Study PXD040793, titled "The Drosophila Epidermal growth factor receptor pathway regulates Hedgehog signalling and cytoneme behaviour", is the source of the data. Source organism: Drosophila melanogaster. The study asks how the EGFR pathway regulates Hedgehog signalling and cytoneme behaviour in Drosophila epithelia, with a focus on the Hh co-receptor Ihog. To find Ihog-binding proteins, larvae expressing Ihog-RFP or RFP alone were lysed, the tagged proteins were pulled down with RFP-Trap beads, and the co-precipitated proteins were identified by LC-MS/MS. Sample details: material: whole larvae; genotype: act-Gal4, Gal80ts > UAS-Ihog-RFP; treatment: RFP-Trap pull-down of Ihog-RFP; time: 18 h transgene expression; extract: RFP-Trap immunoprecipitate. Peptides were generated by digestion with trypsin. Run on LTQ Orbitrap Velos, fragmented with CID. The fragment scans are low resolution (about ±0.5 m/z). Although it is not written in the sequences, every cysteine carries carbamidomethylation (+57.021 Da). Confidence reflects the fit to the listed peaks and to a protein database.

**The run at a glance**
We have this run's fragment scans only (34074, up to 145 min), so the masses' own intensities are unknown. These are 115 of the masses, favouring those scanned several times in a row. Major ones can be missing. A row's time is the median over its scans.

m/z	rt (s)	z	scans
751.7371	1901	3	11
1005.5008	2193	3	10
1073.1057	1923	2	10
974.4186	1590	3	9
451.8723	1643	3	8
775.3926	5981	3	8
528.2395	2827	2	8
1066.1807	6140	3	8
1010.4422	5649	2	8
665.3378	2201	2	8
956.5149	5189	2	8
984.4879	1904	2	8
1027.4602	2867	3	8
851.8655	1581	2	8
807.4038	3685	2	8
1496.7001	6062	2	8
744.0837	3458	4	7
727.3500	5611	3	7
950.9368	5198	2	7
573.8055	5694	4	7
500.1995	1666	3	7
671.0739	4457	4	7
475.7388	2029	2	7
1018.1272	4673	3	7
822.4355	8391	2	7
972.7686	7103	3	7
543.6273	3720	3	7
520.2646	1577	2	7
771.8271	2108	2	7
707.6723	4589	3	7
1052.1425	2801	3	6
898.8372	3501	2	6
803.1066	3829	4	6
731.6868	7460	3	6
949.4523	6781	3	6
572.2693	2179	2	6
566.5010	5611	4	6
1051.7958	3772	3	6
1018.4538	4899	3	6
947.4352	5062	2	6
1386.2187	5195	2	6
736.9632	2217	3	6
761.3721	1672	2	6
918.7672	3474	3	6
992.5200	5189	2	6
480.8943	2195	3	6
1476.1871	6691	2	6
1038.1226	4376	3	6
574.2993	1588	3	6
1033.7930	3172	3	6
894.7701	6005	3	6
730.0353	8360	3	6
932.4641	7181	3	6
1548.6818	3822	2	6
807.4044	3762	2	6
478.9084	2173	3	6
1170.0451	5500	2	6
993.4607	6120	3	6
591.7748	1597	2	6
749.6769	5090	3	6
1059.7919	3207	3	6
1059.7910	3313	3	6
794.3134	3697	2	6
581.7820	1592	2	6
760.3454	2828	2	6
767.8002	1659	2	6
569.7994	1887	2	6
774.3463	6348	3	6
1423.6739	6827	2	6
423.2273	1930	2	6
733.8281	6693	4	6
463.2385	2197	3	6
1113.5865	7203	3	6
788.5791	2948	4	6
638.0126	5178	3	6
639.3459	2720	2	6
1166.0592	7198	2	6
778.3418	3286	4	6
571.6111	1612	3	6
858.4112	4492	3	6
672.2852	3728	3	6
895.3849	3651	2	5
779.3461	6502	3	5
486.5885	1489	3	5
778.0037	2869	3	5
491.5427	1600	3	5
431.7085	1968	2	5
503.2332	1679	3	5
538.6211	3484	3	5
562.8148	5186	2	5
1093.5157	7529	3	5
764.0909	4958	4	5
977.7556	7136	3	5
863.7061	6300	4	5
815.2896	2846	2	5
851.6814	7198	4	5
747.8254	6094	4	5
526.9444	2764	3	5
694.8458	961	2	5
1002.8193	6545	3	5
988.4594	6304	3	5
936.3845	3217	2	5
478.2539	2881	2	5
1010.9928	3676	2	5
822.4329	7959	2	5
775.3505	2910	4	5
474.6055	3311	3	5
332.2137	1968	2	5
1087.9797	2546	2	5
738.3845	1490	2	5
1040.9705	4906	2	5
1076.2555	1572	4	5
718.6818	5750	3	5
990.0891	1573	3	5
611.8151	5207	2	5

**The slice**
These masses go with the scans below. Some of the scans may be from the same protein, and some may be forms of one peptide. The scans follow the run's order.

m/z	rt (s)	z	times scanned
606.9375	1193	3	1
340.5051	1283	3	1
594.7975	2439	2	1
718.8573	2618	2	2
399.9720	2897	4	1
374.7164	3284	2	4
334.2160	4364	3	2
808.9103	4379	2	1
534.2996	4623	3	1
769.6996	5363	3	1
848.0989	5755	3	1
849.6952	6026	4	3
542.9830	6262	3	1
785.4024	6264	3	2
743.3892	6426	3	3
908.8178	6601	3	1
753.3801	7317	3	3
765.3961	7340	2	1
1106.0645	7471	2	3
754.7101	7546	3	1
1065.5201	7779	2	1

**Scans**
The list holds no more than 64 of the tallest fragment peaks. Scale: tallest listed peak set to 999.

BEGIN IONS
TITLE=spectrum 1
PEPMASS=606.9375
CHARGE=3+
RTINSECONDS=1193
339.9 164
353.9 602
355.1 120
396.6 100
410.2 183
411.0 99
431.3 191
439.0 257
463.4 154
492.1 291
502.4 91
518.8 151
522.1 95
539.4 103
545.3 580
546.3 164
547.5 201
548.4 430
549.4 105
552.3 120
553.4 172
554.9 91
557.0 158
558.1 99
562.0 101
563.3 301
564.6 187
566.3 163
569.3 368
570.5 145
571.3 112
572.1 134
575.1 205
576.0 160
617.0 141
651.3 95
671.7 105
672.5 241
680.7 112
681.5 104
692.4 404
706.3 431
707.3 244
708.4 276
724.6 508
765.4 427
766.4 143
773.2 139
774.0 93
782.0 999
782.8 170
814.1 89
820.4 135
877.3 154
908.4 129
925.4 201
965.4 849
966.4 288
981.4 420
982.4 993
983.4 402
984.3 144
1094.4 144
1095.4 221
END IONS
Interpreted peaks: 431.3 = y4, 545.3 = y5 +N, 708.4 = y6 +Y, 765.4 = y7 +G, 925.4 = y8 +C, 463.4 = y8(2+), 982.4 = y9 +G, 1095.4 = y10 +I, 548.4 = y10(2+), 617.0 = y11(2+) +H, 680.7 = y12(2+) +Q, 724.6 = y13(2+) +S, 782.0 = y14(2+) +D, 569.3 = b5-H2O, 706.3 = b6-H2O, 518.8 = b9-H2O(2+), 546.3 = y5 iso1, 766.4 = y7 iso1, 983.4 = y9 iso1
Top hit: QQDSQHIGCGYNNAAR, 0.99
From: PDZ and LIM domain protein Zasp (Zasp52, A1ZA47)

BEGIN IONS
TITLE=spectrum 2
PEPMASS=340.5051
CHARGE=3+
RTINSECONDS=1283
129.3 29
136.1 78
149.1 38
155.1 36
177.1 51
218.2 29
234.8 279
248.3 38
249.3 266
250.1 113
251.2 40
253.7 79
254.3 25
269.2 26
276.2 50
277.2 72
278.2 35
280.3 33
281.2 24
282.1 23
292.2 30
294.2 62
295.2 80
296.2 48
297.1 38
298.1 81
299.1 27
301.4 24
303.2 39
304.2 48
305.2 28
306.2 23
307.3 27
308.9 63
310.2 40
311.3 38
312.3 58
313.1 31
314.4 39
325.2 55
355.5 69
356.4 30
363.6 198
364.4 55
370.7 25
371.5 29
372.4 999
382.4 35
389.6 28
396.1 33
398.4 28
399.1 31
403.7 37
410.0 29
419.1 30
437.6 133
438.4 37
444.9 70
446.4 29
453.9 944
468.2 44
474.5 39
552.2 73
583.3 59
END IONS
Interpreted peaks: 218.2 = y2 +AK, 234.8 = y4(2+) +IH, 583.3 = y5 +D, 372.4 = y6(2+) +C, 453.9 = y7(2+) +Y, 277.2 = b2 +LY, 437.6 = b7(2+), 249.3 = a2, 363.6 = y6-H2O(2+) or y6-NH3(2+), 136.1 = Y immonium
Top hit: LYCDIHAK, 0.99
From: PDZ and LIM domain protein Zasp (Zasp52, A1ZA47)

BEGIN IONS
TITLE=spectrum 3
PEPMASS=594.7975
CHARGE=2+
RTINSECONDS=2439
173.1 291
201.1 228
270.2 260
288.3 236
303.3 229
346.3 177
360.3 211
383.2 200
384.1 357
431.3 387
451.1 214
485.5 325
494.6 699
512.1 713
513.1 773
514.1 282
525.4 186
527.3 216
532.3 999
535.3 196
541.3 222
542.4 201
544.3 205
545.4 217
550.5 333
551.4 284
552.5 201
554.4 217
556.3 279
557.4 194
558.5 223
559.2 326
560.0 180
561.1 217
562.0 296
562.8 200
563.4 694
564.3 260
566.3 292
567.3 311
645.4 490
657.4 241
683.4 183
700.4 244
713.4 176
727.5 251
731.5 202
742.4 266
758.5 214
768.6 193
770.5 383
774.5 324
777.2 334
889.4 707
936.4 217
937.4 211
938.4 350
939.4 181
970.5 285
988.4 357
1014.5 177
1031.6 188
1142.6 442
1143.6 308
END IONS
Interpreted peaks: 303.3 = y2 +QR, 431.3 = y3 +Q, 532.3 = y4 +T, 645.4 = y5 +L, 774.5 = y6 +E, 889.4 = y7 +D, 988.4 = y8 +V, 559.2 = y9(2+) +E, 201.1 = b2 +AE, 544.3 = b5 +VDE, 657.4 = b6 +L, 758.5 = b7 +T, 1014.5 = b9 +QQ, 970.5 = y8-H2O, 173.1 = a2
Top hit: AEVDELTQQR, 0.99
From: LP10887p (CG11911, Q8MQQ2)

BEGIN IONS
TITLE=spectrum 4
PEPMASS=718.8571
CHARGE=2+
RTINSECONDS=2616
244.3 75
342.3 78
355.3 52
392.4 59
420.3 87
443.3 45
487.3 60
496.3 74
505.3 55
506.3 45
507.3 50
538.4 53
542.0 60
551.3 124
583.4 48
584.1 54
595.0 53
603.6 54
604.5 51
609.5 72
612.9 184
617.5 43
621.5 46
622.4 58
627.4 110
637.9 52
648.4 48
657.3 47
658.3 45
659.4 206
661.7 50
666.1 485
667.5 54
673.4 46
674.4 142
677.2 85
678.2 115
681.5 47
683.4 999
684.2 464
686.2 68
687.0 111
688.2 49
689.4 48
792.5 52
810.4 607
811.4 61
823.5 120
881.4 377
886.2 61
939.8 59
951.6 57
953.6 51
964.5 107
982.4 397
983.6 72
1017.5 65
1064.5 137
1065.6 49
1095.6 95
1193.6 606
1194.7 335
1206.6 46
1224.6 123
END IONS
Interpreted peaks: 551.3 = y4, 666.1 = y5 +D, 810.4 = y7 +SG, 881.4 = y8 +A, 982.4 = y9 +T, 1095.6 = y10 +I, 1224.6 = y11 +E, 612.9 = y11(2+), 342.3 = b3 +IVE, 627.4 = b6 +ITA, 964.5 = y9-H2O, 1206.6 = y11-H2O, 538.4 = b5-H2O, 811.4 = y7 iso1, 983.6 = y9 iso1
Top hit: IVEITASGDTM(ox)QR, 0.99
From: Putative epidermal cell surface receptor (sas, Q04164)

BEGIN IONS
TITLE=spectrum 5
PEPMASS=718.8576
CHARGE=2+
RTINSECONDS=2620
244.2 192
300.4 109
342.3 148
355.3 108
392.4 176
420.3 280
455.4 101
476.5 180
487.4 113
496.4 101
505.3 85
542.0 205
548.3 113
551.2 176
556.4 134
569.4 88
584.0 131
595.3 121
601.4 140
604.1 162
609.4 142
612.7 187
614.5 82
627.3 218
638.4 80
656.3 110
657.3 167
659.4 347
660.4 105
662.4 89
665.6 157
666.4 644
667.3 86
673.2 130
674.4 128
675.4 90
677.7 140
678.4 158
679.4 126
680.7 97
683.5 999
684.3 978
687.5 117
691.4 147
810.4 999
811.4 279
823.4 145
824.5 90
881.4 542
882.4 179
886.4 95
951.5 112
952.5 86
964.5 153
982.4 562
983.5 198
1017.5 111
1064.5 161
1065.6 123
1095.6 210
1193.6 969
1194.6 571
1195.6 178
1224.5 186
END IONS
Same precursor as scan 4 and at about the same time. Recurring here: that scan's b6, y4, y5, y7, y8, y9, y10 and y11.
Interpreted peaks: 551.2 = y4, 666.4 = y5 +D, 810.4 = y7 +SG, 881.4 = y8 +A, 982.4 = y9 +T, 1095.6 = y10 +I, 548.3 = y10(2+), 1224.5 = y11 +E, 662.4 = y12(2+) +V, 342.3 = b3 +IVE, 455.4 = b4 +I, 556.4 = b5 +T, 627.3 = b6 +A, 886.4 = b9 +SGD, 609.4 = b6-H2O, 667.3 = y5 iso1, 811.4 = y7 iso1, 882.4 = y8 iso1, 983.5 = y9 iso1
Top hit: IVEITASGDTM(ox)QR, 0.98
From: Putative epidermal cell surface receptor (sas, Q04164)

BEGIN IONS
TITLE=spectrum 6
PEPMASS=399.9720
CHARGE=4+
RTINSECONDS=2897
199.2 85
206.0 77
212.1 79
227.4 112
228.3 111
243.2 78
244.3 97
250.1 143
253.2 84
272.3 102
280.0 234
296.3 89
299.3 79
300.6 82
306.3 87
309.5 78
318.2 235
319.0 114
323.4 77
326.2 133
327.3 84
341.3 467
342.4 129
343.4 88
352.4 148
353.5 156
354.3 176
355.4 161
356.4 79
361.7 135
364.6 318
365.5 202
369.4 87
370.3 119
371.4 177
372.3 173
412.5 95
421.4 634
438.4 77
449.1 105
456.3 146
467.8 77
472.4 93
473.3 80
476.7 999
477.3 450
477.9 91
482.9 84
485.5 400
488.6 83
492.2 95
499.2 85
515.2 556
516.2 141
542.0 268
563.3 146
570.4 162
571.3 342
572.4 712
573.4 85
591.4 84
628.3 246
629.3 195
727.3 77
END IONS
Interpreted peaks: 244.3 = y2 +PK, 341.3 = y3 +P, 591.4 = y5 +HL, 364.6 = y6(2+) +H, 421.4 = y7(2+) +L, 485.5 = y8(2+) +Q, 542.0 = y9(2+) +L, 253.2 = b2 +DH, 515.2 = b4 +VY, 628.3 = b5 +L, 572.4 = b9(2+), 323.4 = y3-H2O, 516.2 = b4 iso1
Top hit: DHVYLQLHHLPPK, 0.99
From: Succinate dehydrogenase [ubiquinone] flavoprotein subunit, mitochondrial (SdhA, Q94523)

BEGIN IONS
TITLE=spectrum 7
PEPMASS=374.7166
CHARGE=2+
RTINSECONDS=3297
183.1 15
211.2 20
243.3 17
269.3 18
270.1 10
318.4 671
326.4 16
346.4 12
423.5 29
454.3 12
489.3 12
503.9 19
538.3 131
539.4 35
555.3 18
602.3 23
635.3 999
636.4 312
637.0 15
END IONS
Interpreted peaks: none
Top hit: unknown

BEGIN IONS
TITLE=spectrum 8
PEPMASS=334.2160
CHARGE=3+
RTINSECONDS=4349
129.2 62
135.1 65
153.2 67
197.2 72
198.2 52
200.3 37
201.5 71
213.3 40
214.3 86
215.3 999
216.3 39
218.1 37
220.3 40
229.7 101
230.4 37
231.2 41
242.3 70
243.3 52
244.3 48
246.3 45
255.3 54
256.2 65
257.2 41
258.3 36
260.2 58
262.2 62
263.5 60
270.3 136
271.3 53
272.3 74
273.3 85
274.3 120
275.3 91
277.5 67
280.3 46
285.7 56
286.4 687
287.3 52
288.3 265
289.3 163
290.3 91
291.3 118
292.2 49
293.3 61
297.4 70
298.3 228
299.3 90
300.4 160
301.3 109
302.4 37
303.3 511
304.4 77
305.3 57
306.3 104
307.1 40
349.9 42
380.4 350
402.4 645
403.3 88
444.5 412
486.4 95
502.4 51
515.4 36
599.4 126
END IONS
Interpreted peaks: 303.3 = y2 +QR, 402.4 = y3 +V, 515.4 = y4 +L, 380.4 = y6(2+) +FP, 444.5 = y7(2+) +K, 242.3 = b2 +IK, 486.4 = b4 +FP, 599.4 = b5 +L, 300.4 = b5(2+), 214.3 = a2, 403.3 = y3 iso1
Top hit: IKFPLVQR, 0.99
From: Large ribosomal subunit protein eL20 (RpL18A, P41093)

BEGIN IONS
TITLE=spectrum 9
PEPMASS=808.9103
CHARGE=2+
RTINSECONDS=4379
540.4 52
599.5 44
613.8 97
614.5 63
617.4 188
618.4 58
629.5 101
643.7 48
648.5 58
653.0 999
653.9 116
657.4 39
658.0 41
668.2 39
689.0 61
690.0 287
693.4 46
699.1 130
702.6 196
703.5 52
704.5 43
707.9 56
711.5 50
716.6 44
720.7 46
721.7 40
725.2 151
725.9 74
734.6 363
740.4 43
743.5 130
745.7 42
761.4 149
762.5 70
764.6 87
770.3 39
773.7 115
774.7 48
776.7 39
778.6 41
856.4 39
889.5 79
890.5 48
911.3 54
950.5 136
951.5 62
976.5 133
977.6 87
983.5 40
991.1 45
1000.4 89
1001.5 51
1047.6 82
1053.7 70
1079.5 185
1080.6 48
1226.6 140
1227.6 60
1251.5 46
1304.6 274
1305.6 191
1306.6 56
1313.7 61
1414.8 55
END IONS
Interpreted peaks: 617.4 = y5, 761.4 = y7 +GS, 889.5 = y9 +GA, 976.5 = y10 +S, 1047.6 = y11 +A, 1304.6 = y13 +PC, 653.0 = y13(2+), 702.6 = y14(2+) +V, 856.4 = b9, 1000.4 = b11 +GS, 1079.5 = b12-H2O, 618.4 = y5 iso1, 762.5 = y7 iso1, 890.5 = y9 iso1, 977.6 = y10 iso1, 1001.5 = b11 iso1, 1305.6 = y13 iso1
Top hit: VNVPCASGAGSPPIYK, 0.99
From: Ubiquitin carboxyl-terminal hydrolase (Usp5, Q9VZU7)

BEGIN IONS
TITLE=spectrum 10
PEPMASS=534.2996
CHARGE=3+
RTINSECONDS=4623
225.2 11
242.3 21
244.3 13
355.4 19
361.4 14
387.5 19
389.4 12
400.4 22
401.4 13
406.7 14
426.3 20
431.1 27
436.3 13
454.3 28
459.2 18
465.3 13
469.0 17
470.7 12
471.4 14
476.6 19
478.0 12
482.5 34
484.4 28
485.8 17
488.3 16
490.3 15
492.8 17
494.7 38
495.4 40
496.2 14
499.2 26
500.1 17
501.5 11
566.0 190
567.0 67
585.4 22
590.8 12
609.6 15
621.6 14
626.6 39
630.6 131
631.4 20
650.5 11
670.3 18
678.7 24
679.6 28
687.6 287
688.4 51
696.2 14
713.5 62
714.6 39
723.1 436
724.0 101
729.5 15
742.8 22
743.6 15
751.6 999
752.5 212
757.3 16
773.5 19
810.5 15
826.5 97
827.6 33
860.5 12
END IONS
Interpreted peaks: 400.4 = y3 +RPK, 626.6 = y5 +LI, 494.7 = y9(2+), 566.0 = y11(2+) +AA, 630.6 = y12(2+) +E, 687.6 = y13(2+) +N, 723.1 = y14(2+) +A, 751.6 = y15(2+) +G, 679.6 = b14(2+), 454.3 = b5-NH3
Top hit: VGANEAAGASFLIRPK, 0.99
From: TEP1-F (Tep4, M9PDR0)

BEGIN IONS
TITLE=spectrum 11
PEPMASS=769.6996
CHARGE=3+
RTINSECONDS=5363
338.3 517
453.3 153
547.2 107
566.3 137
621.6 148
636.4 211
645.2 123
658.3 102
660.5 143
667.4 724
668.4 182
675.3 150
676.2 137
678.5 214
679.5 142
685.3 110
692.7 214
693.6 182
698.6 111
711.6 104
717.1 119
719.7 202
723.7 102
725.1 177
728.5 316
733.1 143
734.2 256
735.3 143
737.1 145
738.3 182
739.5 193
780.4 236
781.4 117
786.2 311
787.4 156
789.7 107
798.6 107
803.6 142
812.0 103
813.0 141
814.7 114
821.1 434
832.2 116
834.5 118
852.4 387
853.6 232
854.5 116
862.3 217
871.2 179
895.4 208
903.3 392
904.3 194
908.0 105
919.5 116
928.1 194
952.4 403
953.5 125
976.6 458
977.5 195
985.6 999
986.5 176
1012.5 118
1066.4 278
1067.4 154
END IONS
Interpreted peaks: 338.3 = y2 +YR, 453.3 = y3 +D, 566.3 = y4 +L, 667.4 = y5 +T, 780.4 = y6 +I, 895.4 = y7 +D, 952.4 = y8 +G, 1066.4 = y9 +N, 728.5 = y12(2+) +CND, 852.4 = b7, 1012.5 = b8 +C, 678.5 = b11(2+) +NDN, 821.1 = b14(2+) +GDI, 928.1 = b16(2+) +TL, 985.6 = b17(2+) +D, 976.6 = b17-H2O(2+), 668.4 = y5 iso1, 781.4 = y6 iso1, 953.5 = y8 iso1, 1067.4 = y9 iso1
Top hit: KHTLSWVCNDNGDITLDYR, 0.99
From: Succinate dehydrogenase [ubiquinone] flavoprotein subunit, mitochondrial (SdhA, Q94523)

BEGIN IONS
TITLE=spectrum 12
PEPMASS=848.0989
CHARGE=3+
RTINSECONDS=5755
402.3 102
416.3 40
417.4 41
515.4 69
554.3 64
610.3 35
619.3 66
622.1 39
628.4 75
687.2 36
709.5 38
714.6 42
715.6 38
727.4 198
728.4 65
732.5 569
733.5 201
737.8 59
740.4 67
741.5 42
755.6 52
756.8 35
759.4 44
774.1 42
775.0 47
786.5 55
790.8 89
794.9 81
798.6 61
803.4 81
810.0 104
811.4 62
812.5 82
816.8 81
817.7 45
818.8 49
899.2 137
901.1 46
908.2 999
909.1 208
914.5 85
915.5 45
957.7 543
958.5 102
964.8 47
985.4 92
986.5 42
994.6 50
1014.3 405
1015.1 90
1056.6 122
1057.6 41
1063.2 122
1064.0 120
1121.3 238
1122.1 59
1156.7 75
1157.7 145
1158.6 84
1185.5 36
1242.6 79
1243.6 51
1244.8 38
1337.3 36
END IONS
Interpreted peaks: 554.3 = y5, 740.4 = y7 +SV, 914.5 = y9 +SS, 985.4 = y10 +A, 1056.6 = y11 +A, 1242.6 = y13 +GE, 908.2 = y19(2+), 957.7 = y20(2+) +V, 1014.3 = y21(2+) +I, 1121.3 = y23(2+) +DV, 790.8 = y24(3+) +K, 416.3 = b4, 515.4 = b5 +V, 628.4 = b6 +I, 727.4 = b7 +V, 994.6 = b10 +PGL, 1157.7 = b11 +Y, 1063.2 = b22(2+), 899.2 = y19-H2O(2+), 610.3 = b6-H2O, 728.4 = b7 iso1, 915.5 = y9 iso1, 986.5 = y10 iso1, 1057.6 = y11 iso1, 1158.6 = b11 iso1, 1243.6 = y13 iso1
Top hit: DGKDVIVPGLYAAGEAASSSVHGANR with an M+1 precursor, 0.99
From: Succinate dehydrogenase [ubiquinone] flavoprotein subunit, mitochondrial (SdhA, Q94523)

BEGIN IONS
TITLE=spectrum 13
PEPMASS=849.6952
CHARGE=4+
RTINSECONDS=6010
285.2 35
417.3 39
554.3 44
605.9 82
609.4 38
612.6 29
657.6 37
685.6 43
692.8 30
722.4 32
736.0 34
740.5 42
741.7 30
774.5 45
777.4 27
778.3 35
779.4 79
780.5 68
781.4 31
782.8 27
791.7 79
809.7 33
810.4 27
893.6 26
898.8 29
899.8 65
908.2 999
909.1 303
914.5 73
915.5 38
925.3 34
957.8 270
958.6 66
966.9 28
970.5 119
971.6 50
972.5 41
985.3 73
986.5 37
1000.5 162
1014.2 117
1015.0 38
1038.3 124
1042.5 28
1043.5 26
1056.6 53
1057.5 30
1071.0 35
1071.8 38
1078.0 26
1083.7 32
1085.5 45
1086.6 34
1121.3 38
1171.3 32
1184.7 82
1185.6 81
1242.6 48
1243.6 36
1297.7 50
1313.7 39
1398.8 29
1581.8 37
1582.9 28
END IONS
Interpreted peaks: 417.3 = y4, 554.3 = y5 +H, 740.5 = y7 +SV, 914.5 = y9 +SS, 1056.6 = y11 +AA, 1185.6 = y12 +E, 1242.6 = y13 +G, 1313.7 = y14 +A, 908.2 = y19(2+), 605.9 = y19(3+), 957.8 = y20(2+) +V, 1014.2 = y21(2+) +I, 1121.3 = y23(2+) +DV, 1184.7 = y24(2+) +K, 1000.5 = y30(3+), 1038.3 = y31(3+) +I, 285.2 = b3 +GQV, 970.5 = b9, 1581.8 = b15, 925.3 = b18(2+) +PGL, 722.4 = y7-H2O, 915.5 = y9 iso1, 971.6 = b9 iso1, 1057.5 = y11 iso1, 1243.6 = y13 iso1, 1582.9 = b15 iso1
Top hit: GQVITIDKDGKDVIVPGLYAAGEAASSSVHGANR, 0.99
From: Succinate dehydrogenase [ubiquinone] flavoprotein subunit, mitochondrial (SdhA, Q94523)

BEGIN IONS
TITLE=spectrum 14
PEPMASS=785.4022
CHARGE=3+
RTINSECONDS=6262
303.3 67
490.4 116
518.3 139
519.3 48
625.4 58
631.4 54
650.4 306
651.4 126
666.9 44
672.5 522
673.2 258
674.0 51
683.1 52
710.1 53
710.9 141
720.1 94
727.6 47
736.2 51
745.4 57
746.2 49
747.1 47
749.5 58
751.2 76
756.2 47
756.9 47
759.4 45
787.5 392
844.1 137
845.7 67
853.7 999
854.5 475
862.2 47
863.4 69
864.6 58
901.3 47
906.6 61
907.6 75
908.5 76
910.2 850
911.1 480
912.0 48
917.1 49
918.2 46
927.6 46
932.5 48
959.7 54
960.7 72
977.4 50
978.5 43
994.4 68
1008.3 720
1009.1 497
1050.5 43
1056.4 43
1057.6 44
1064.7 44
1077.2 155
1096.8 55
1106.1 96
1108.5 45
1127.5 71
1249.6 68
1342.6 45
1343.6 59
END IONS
Interpreted peaks: 650.4 = y5, 749.5 = y6 +V, 863.4 = y8 +GG, 994.4 = y9 +M, 1108.5 = y10 +N, 853.7 = y15(2+), 910.2 = y16(2+) +L, 959.7 = y17(2+) +V, 1008.3 = y18(2+) +P, 1064.7 = y19(2+) +I, 518.3 = b5-H2O, 631.4 = b6-H2O, 844.1 = b16-H2O(2+), 519.3 = b5-H2O iso1, 651.4 = y5 iso1
Top hit: EPIPVLPTVHYNMGGVPTNYR, 0.98
From: Succinate dehydrogenase [ubiquinone] flavoprotein subunit, mitochondrial (SdhA, Q94523)

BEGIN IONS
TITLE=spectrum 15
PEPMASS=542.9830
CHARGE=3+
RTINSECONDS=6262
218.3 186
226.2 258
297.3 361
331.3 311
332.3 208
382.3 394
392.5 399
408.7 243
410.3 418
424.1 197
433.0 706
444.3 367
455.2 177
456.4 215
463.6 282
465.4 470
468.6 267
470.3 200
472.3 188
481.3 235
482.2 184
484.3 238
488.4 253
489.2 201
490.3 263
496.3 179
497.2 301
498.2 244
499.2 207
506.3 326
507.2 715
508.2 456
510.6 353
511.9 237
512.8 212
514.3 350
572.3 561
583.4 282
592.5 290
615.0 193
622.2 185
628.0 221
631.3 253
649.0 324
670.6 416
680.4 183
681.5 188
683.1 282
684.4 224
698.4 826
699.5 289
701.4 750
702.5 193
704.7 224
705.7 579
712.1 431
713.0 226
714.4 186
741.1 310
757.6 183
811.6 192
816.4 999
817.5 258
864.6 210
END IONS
Interpreted peaks: 218.3 = y2 +AK, 331.3 = y3 +L, 444.3 = y4 +I, 572.3 = y5 +Q, 701.4 = y6 +E, 816.4 = y7 +D, 408.7 = y7(2+), 465.4 = y8(2+) +L, 757.6 = y13(2+), 470.3 = b4, 583.4 = b5 +I, 698.4 = b6 +D, 592.5 = b10(2+), 649.0 = b11(2+) +I, 705.7 = b12(2+) +L, 741.1 = b13(2+) +A, 680.4 = b6-H2O, 684.4 = y6-NH3 or y12-H2O(2+), 699.5 = b6 iso1, 702.5 = y6 iso1, 817.5 = y7 iso1
Top hit: IKDIIDLDEQILAK, 0.99
From: TEP1-F (Tep4, M9PDR0)

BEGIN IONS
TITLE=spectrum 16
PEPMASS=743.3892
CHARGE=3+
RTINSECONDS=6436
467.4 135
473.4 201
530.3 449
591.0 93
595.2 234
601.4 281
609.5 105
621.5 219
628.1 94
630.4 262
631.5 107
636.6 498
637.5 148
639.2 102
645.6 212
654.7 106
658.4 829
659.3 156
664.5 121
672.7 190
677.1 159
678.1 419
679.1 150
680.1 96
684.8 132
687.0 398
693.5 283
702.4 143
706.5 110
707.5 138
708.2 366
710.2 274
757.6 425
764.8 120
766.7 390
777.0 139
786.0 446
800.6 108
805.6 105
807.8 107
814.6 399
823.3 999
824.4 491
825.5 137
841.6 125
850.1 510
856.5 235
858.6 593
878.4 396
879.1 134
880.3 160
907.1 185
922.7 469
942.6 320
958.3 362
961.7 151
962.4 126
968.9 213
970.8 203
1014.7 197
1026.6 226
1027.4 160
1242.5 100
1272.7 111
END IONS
Interpreted peaks: 473.4 = y5, 530.3 = y6 +G, 601.4 = y7 +A, 658.4 = y8 +G, 757.6 = y9 +V, 856.5 = y10 +V, 702.4 = b6, 630.4 = b11(2+), 687.0 = b12(2+) +I, 786.0 = b14(2+) +VV, 814.6 = b15(2+) +G, 850.1 = b16(2+) +A, 878.4 = b17(2+) +G, 907.1 = b18(2+) +G, 942.6 = b19(2+) +A, 621.5 = b11-H2O(2+), 678.1 = b12-H2O(2+), 777.0 = b14-H2O(2+), 805.6 = b15-H2O(2+), 659.3 = y8 iso1
Top hit: QYPVVDHAYDAIVVGAGGAGLR, 0.99
From: Succinate dehydrogenase [ubiquinone] flavoprotein subunit, mitochondrial (SdhA, Q94523)

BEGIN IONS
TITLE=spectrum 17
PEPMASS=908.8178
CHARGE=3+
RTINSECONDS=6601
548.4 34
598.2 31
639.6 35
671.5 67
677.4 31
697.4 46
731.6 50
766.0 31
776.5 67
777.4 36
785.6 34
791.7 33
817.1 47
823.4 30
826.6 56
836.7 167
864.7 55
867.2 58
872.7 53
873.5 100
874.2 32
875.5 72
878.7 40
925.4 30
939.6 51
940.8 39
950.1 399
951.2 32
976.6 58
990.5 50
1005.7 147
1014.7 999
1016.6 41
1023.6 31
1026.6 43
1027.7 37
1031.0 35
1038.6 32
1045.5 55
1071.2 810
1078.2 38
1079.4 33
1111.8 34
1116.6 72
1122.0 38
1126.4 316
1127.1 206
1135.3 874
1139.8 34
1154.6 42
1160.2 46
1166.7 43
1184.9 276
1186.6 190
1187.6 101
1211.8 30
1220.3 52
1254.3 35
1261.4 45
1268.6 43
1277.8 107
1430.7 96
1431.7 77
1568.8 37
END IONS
Interpreted peaks: 1045.5 = y10, 836.7 = y16(2+), 950.1 = y18(2+) +IN, 1014.7 = y19(2+) +E, 1071.2 = y20(2+) +I, 1135.3 = y21(2+) +Q, 1184.9 = y22(2+) +V, 1220.3 = y23(2+) +A, 1277.8 = y24(2+) +D, 697.4 = b7, 826.6 = b8 +E, 939.6 = b9 +I, 1254.3 = b24(2+), 1005.7 = y19-H2O(2+), 1126.4 = y21-H2O(2+)
Top hit: AVDAVQIEINPLAETDKGEVISVDAK, 0.99
From: Succinate--CoA ligase [GDP-forming] subunit beta, mitochondrial (ScsbetaG, Q9V470)

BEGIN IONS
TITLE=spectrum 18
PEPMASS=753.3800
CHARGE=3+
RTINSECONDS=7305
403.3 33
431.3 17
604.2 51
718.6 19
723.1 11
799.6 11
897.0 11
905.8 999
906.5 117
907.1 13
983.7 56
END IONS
Interpreted peaks: 905.8 = y15(2+), 604.2 = y15(3+)
Top hit: EYGVPDIDVFQTVDLYEKK, 0.60; something unlisted, 0.40
From: Muscle-specific protein 20 (Mp20, P14318), if the peptide is right

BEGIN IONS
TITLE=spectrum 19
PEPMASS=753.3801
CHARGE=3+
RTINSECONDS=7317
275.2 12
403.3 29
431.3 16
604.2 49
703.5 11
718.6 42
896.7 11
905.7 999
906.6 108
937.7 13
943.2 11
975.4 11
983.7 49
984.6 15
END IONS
Interpreted peaks: 905.7 = y15(2+), 604.2 = y15(3+)
Top hit: EYGVPDIDVFQTVDLYEKK, 0.60; something unlisted, 0.40
From: Muscle-specific protein 20 (Mp20, P14318), if the peptide is right

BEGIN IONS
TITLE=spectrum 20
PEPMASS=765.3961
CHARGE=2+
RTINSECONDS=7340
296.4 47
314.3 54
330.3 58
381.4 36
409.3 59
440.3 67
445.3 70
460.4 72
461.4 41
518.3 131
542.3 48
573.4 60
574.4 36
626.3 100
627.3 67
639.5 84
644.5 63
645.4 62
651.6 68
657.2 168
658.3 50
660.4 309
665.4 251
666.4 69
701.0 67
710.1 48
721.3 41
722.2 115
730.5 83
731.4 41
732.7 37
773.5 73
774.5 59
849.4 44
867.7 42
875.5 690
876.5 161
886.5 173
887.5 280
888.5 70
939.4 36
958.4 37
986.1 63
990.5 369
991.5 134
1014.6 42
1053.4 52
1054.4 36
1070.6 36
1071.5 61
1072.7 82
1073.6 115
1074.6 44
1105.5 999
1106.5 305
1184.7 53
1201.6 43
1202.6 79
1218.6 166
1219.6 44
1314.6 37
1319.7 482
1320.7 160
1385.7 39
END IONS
Interpreted peaks: 460.4 = y4, 573.4 = y5 +I, 773.5 = y7 +EA, 1072.7 = y9 +WI, 1201.6 = y10 +E, 665.4 = y11(2+) +Q, 701.0 = y12(2+) +A, 1070.6 = b9, 330.3 = y3-NH3, 1184.7 = y10-NH3, 440.3 = b4-H2O, 626.3 = b5-H2O, 939.4 = b8-H2O, 1053.4 = b9-NH3, 886.5 = y8 or b7, 1054.4 = b9-NH3 iso1
Top hit: EAQEWIEAIIAEK, 0.99
From: Muscle-specific protein 20 (Mp20, P14318)

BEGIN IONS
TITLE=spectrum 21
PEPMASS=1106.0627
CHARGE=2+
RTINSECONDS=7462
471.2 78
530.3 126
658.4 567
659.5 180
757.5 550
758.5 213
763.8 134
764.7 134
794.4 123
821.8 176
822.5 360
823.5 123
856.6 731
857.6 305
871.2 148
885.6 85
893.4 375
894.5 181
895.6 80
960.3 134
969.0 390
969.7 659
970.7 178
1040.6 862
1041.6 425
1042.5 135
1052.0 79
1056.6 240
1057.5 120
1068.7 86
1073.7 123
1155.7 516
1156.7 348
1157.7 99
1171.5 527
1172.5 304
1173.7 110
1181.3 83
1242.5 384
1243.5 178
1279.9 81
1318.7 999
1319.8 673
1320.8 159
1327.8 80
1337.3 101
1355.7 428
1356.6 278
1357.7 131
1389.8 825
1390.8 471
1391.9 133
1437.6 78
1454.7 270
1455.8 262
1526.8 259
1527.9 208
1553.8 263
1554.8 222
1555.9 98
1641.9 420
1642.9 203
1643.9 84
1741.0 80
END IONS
Compared with scan 16, this peptide measures about 17.03 Da lighter. Recurring here: that scan's y6, y8, y9 and y10.
Interpreted peaks: 530.3 = y6, 658.4 = y8 +GA, 757.5 = y9 +V, 856.6 = y10 +V, 969.7 = y11 +I, 1040.6 = y12 +A, 1155.7 = y13 +D, 1318.7 = y14 +Y, 1389.8 = y15 +A, 1526.8 = y16 +H, 763.8 = y16(2+), 1641.9 = y17 +D, 1741.0 = y18 +V, 871.2 = y18(2+), 969.0 = y20(2+) +PV, 471.2 = b4, 822.5 = b7 +VDH, 893.4 = b8 +A, 1056.6 = b9 +Y, 1171.5 = b10 +D, 1242.5 = b11 +A, 1355.7 = b12 +I, 1454.7 = b13 +V, 1553.8 = b14 +V, 1437.6 = b13-NH3, 794.4 = a7, 659.5 = y8 iso1, 758.5 = y9 iso1, 823.5 = b7 iso1, 857.6 = y10 iso1, 894.5 = b8 iso1, 970.7 = y11 iso1, 1041.6 = y12 iso1, 1057.5 = b9 iso1, 1156.7 = y13 iso1, 1172.5 = b10 iso1, 1243.5 = b11 iso1, 1319.8 = y14 iso1, 1356.6 = b12 iso1, 1390.8 = y15 iso1, 1455.8 = b13 iso1, 1527.9 = y16 iso1, 1554.8 = b14 iso1, 1642.9 = y17 iso1
Top hit: (pyro)-QYPVVDHAYDAIVVGAGGAGLR, 0.99
From: Succinate dehydrogenase [ubiquinone] flavoprotein subunit, mitochondrial (SdhA, Q94523)

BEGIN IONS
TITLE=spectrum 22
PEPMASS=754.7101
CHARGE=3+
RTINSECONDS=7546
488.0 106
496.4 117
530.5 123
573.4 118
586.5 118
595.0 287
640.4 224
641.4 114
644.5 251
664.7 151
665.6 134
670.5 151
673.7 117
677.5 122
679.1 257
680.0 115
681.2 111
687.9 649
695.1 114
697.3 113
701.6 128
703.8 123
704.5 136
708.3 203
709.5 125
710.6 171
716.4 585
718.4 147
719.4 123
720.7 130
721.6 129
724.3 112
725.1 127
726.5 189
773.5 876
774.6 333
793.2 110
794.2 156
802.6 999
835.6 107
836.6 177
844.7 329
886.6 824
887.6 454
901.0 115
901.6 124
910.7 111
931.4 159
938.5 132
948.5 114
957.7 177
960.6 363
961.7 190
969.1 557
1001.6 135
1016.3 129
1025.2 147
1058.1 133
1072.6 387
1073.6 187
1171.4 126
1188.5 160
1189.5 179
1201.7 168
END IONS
Interpreted peaks: 573.4 = y5, 644.5 = y6 +A, 773.5 = y7 +E, 886.6 = y8 +I, 1072.6 = y9 +W, 1201.7 = y10 +E, 960.6 = y16(2+), 1025.2 = y17(2+) +E, 716.4 = y18(3+) +P, 931.4 = b8, 530.5 = b9(2+) +Q, 1188.5 = b10 +E, 595.0 = b10(2+), 687.9 = b11(2+) +W, 844.7 = b14(2+) +IEA, 901.0 = b15(2+) +I, 957.7 = b16(2+) +I, 774.6 = y7 iso1, 887.6 = y8 iso1
Top hit: NPEM(ox)DKEAQEWIEAIIAEK with an M+2 precursor, 0.85; something unlisted, 0.15
From: Muscle-specific protein 20 (Mp20, P14318)

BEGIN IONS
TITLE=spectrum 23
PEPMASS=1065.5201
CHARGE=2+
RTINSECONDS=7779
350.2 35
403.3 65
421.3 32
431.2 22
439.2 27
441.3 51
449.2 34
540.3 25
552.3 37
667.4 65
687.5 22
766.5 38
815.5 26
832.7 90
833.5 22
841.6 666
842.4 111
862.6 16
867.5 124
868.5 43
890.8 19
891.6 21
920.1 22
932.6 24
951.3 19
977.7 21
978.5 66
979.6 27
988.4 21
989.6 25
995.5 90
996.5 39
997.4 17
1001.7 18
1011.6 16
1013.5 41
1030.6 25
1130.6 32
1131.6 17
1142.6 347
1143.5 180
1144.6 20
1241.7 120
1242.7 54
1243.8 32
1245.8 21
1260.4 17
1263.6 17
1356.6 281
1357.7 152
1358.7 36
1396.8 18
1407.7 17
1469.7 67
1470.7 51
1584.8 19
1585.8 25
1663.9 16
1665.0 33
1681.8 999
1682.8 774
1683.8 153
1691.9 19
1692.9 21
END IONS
Interpreted peaks: 439.2 = y3 +YEK, 552.3 = y4 +L, 667.4 = y5 +D, 766.5 = y6 +V, 867.5 = y7 +T, 995.5 = y8 +Q, 1142.6 = y9 +F, 1241.7 = y10 +V, 1356.6 = y11 +D, 1469.7 = y12 +I, 1681.8 = y14 +PD, 841.6 = y14(2+), 350.2 = b3 +EYG, 449.2 = b4 +V, 988.4 = b9, 1263.6 = b11 +FQ, 1691.9 = b15, 978.5 = y8-NH3, 832.7 = y14-H2O(2+), 431.2 = b4-H2O, 868.5 = y7 iso1, 979.6 = y8-NH3 iso1, 996.5 = y8 iso1, 1143.5 = y9 iso1, 1242.7 = y10 iso1, 1357.7 = y11 iso1, 1470.7 = y12 iso1, 1682.8 = y14 iso1, 1692.9 = b15 iso1
Top hit: EYGVPDIDVFQTVDLYEK, 0.99
From: Muscle-specific protein 20 (Mp20, P14318)

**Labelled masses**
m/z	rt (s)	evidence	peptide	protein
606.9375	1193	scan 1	QQDSQHIGCGYNNAAR	Zasp52
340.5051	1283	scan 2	LYCDIHAK	Zasp52
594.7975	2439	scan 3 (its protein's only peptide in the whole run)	AEVDELTQQR	LP10887p (Q8MQQ2) (rests on one peptide)
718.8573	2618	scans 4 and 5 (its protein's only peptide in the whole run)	IVEITASGDTM(ox)QR	sas (rests on one peptide)
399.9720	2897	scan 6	DHVYLQLHHLPPK	SdhA
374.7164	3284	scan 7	unknown	-
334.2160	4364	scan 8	IKFPLVQR	RpL18A
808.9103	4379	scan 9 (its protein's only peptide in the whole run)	VNVPCASGAGSPPIYK	Usp5 (rests on one peptide)
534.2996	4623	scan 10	VGANEAAGASFLIRPK	Tep4
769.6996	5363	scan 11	KHTLSWVCNDNGDITLDYR	SdhA
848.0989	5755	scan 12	DGKDVIVPGLYAAGEAASSSVHGANR with an M+1 precursor	SdhA
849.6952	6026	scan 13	GQVITIDKDGKDVIVPGLYAAGEAASSSVHGANR	SdhA
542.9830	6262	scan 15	IKDIIDLDEQILAK	Tep4
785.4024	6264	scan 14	EPIPVLPTVHYNMGGVPTNYR	SdhA
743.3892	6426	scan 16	QYPVVDHAYDAIVVGAGGAGLR	SdhA
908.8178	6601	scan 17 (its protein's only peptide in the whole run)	AVDAVQIEINPLAETDKGEVISVDAK	ScsbetaG (rests on one peptide)
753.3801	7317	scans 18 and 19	EYGVPDIDVFQTVDLYEKK (uncertain)	Mp20, if the peptide is right
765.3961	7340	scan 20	EAQEWIEAIIAEK	Mp20
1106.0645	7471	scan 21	(pyro)-QYPVVDHAYDAIVVGAGGAGLR	SdhA
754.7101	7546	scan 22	NPEM(ox)DKEAQEWIEAIIAEK with an M+2 precursor	Mp20
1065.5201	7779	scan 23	EYGVPDIDVFQTVDLYEK	Mp20

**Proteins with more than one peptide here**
- Scans 1 and 2: 2 peptides of PDZ and LIM domain protein Zasp (Zasp52, A1ZA47). These scans cover residues 123-138 and 327-334 of its 2194 residues.
- Scans 6, 11, 12, 13, 14, 16 and 21: 6 peptides of Succinate dehydrogenase [ubiquinone] flavoprotein subunit, mitochondrial (SdhA, Q94523). These scans cover residues 51-72, 359-371, 395-449 and 622-640 of its 661 residues.
- Scans 10 and 15: 2 peptides of TEP1-F (Tep4, M9PDR0). These scans cover residues 887-902 and 1081-1094 of its 1498 residues.
- Scans 20, 22 and 23: 3 peptides of Muscle-specific protein 20 (Mp20, P14318). These scans cover residues 16-34 and 88-105 of its 184 residues. Scans 18 and 19 may belong here too.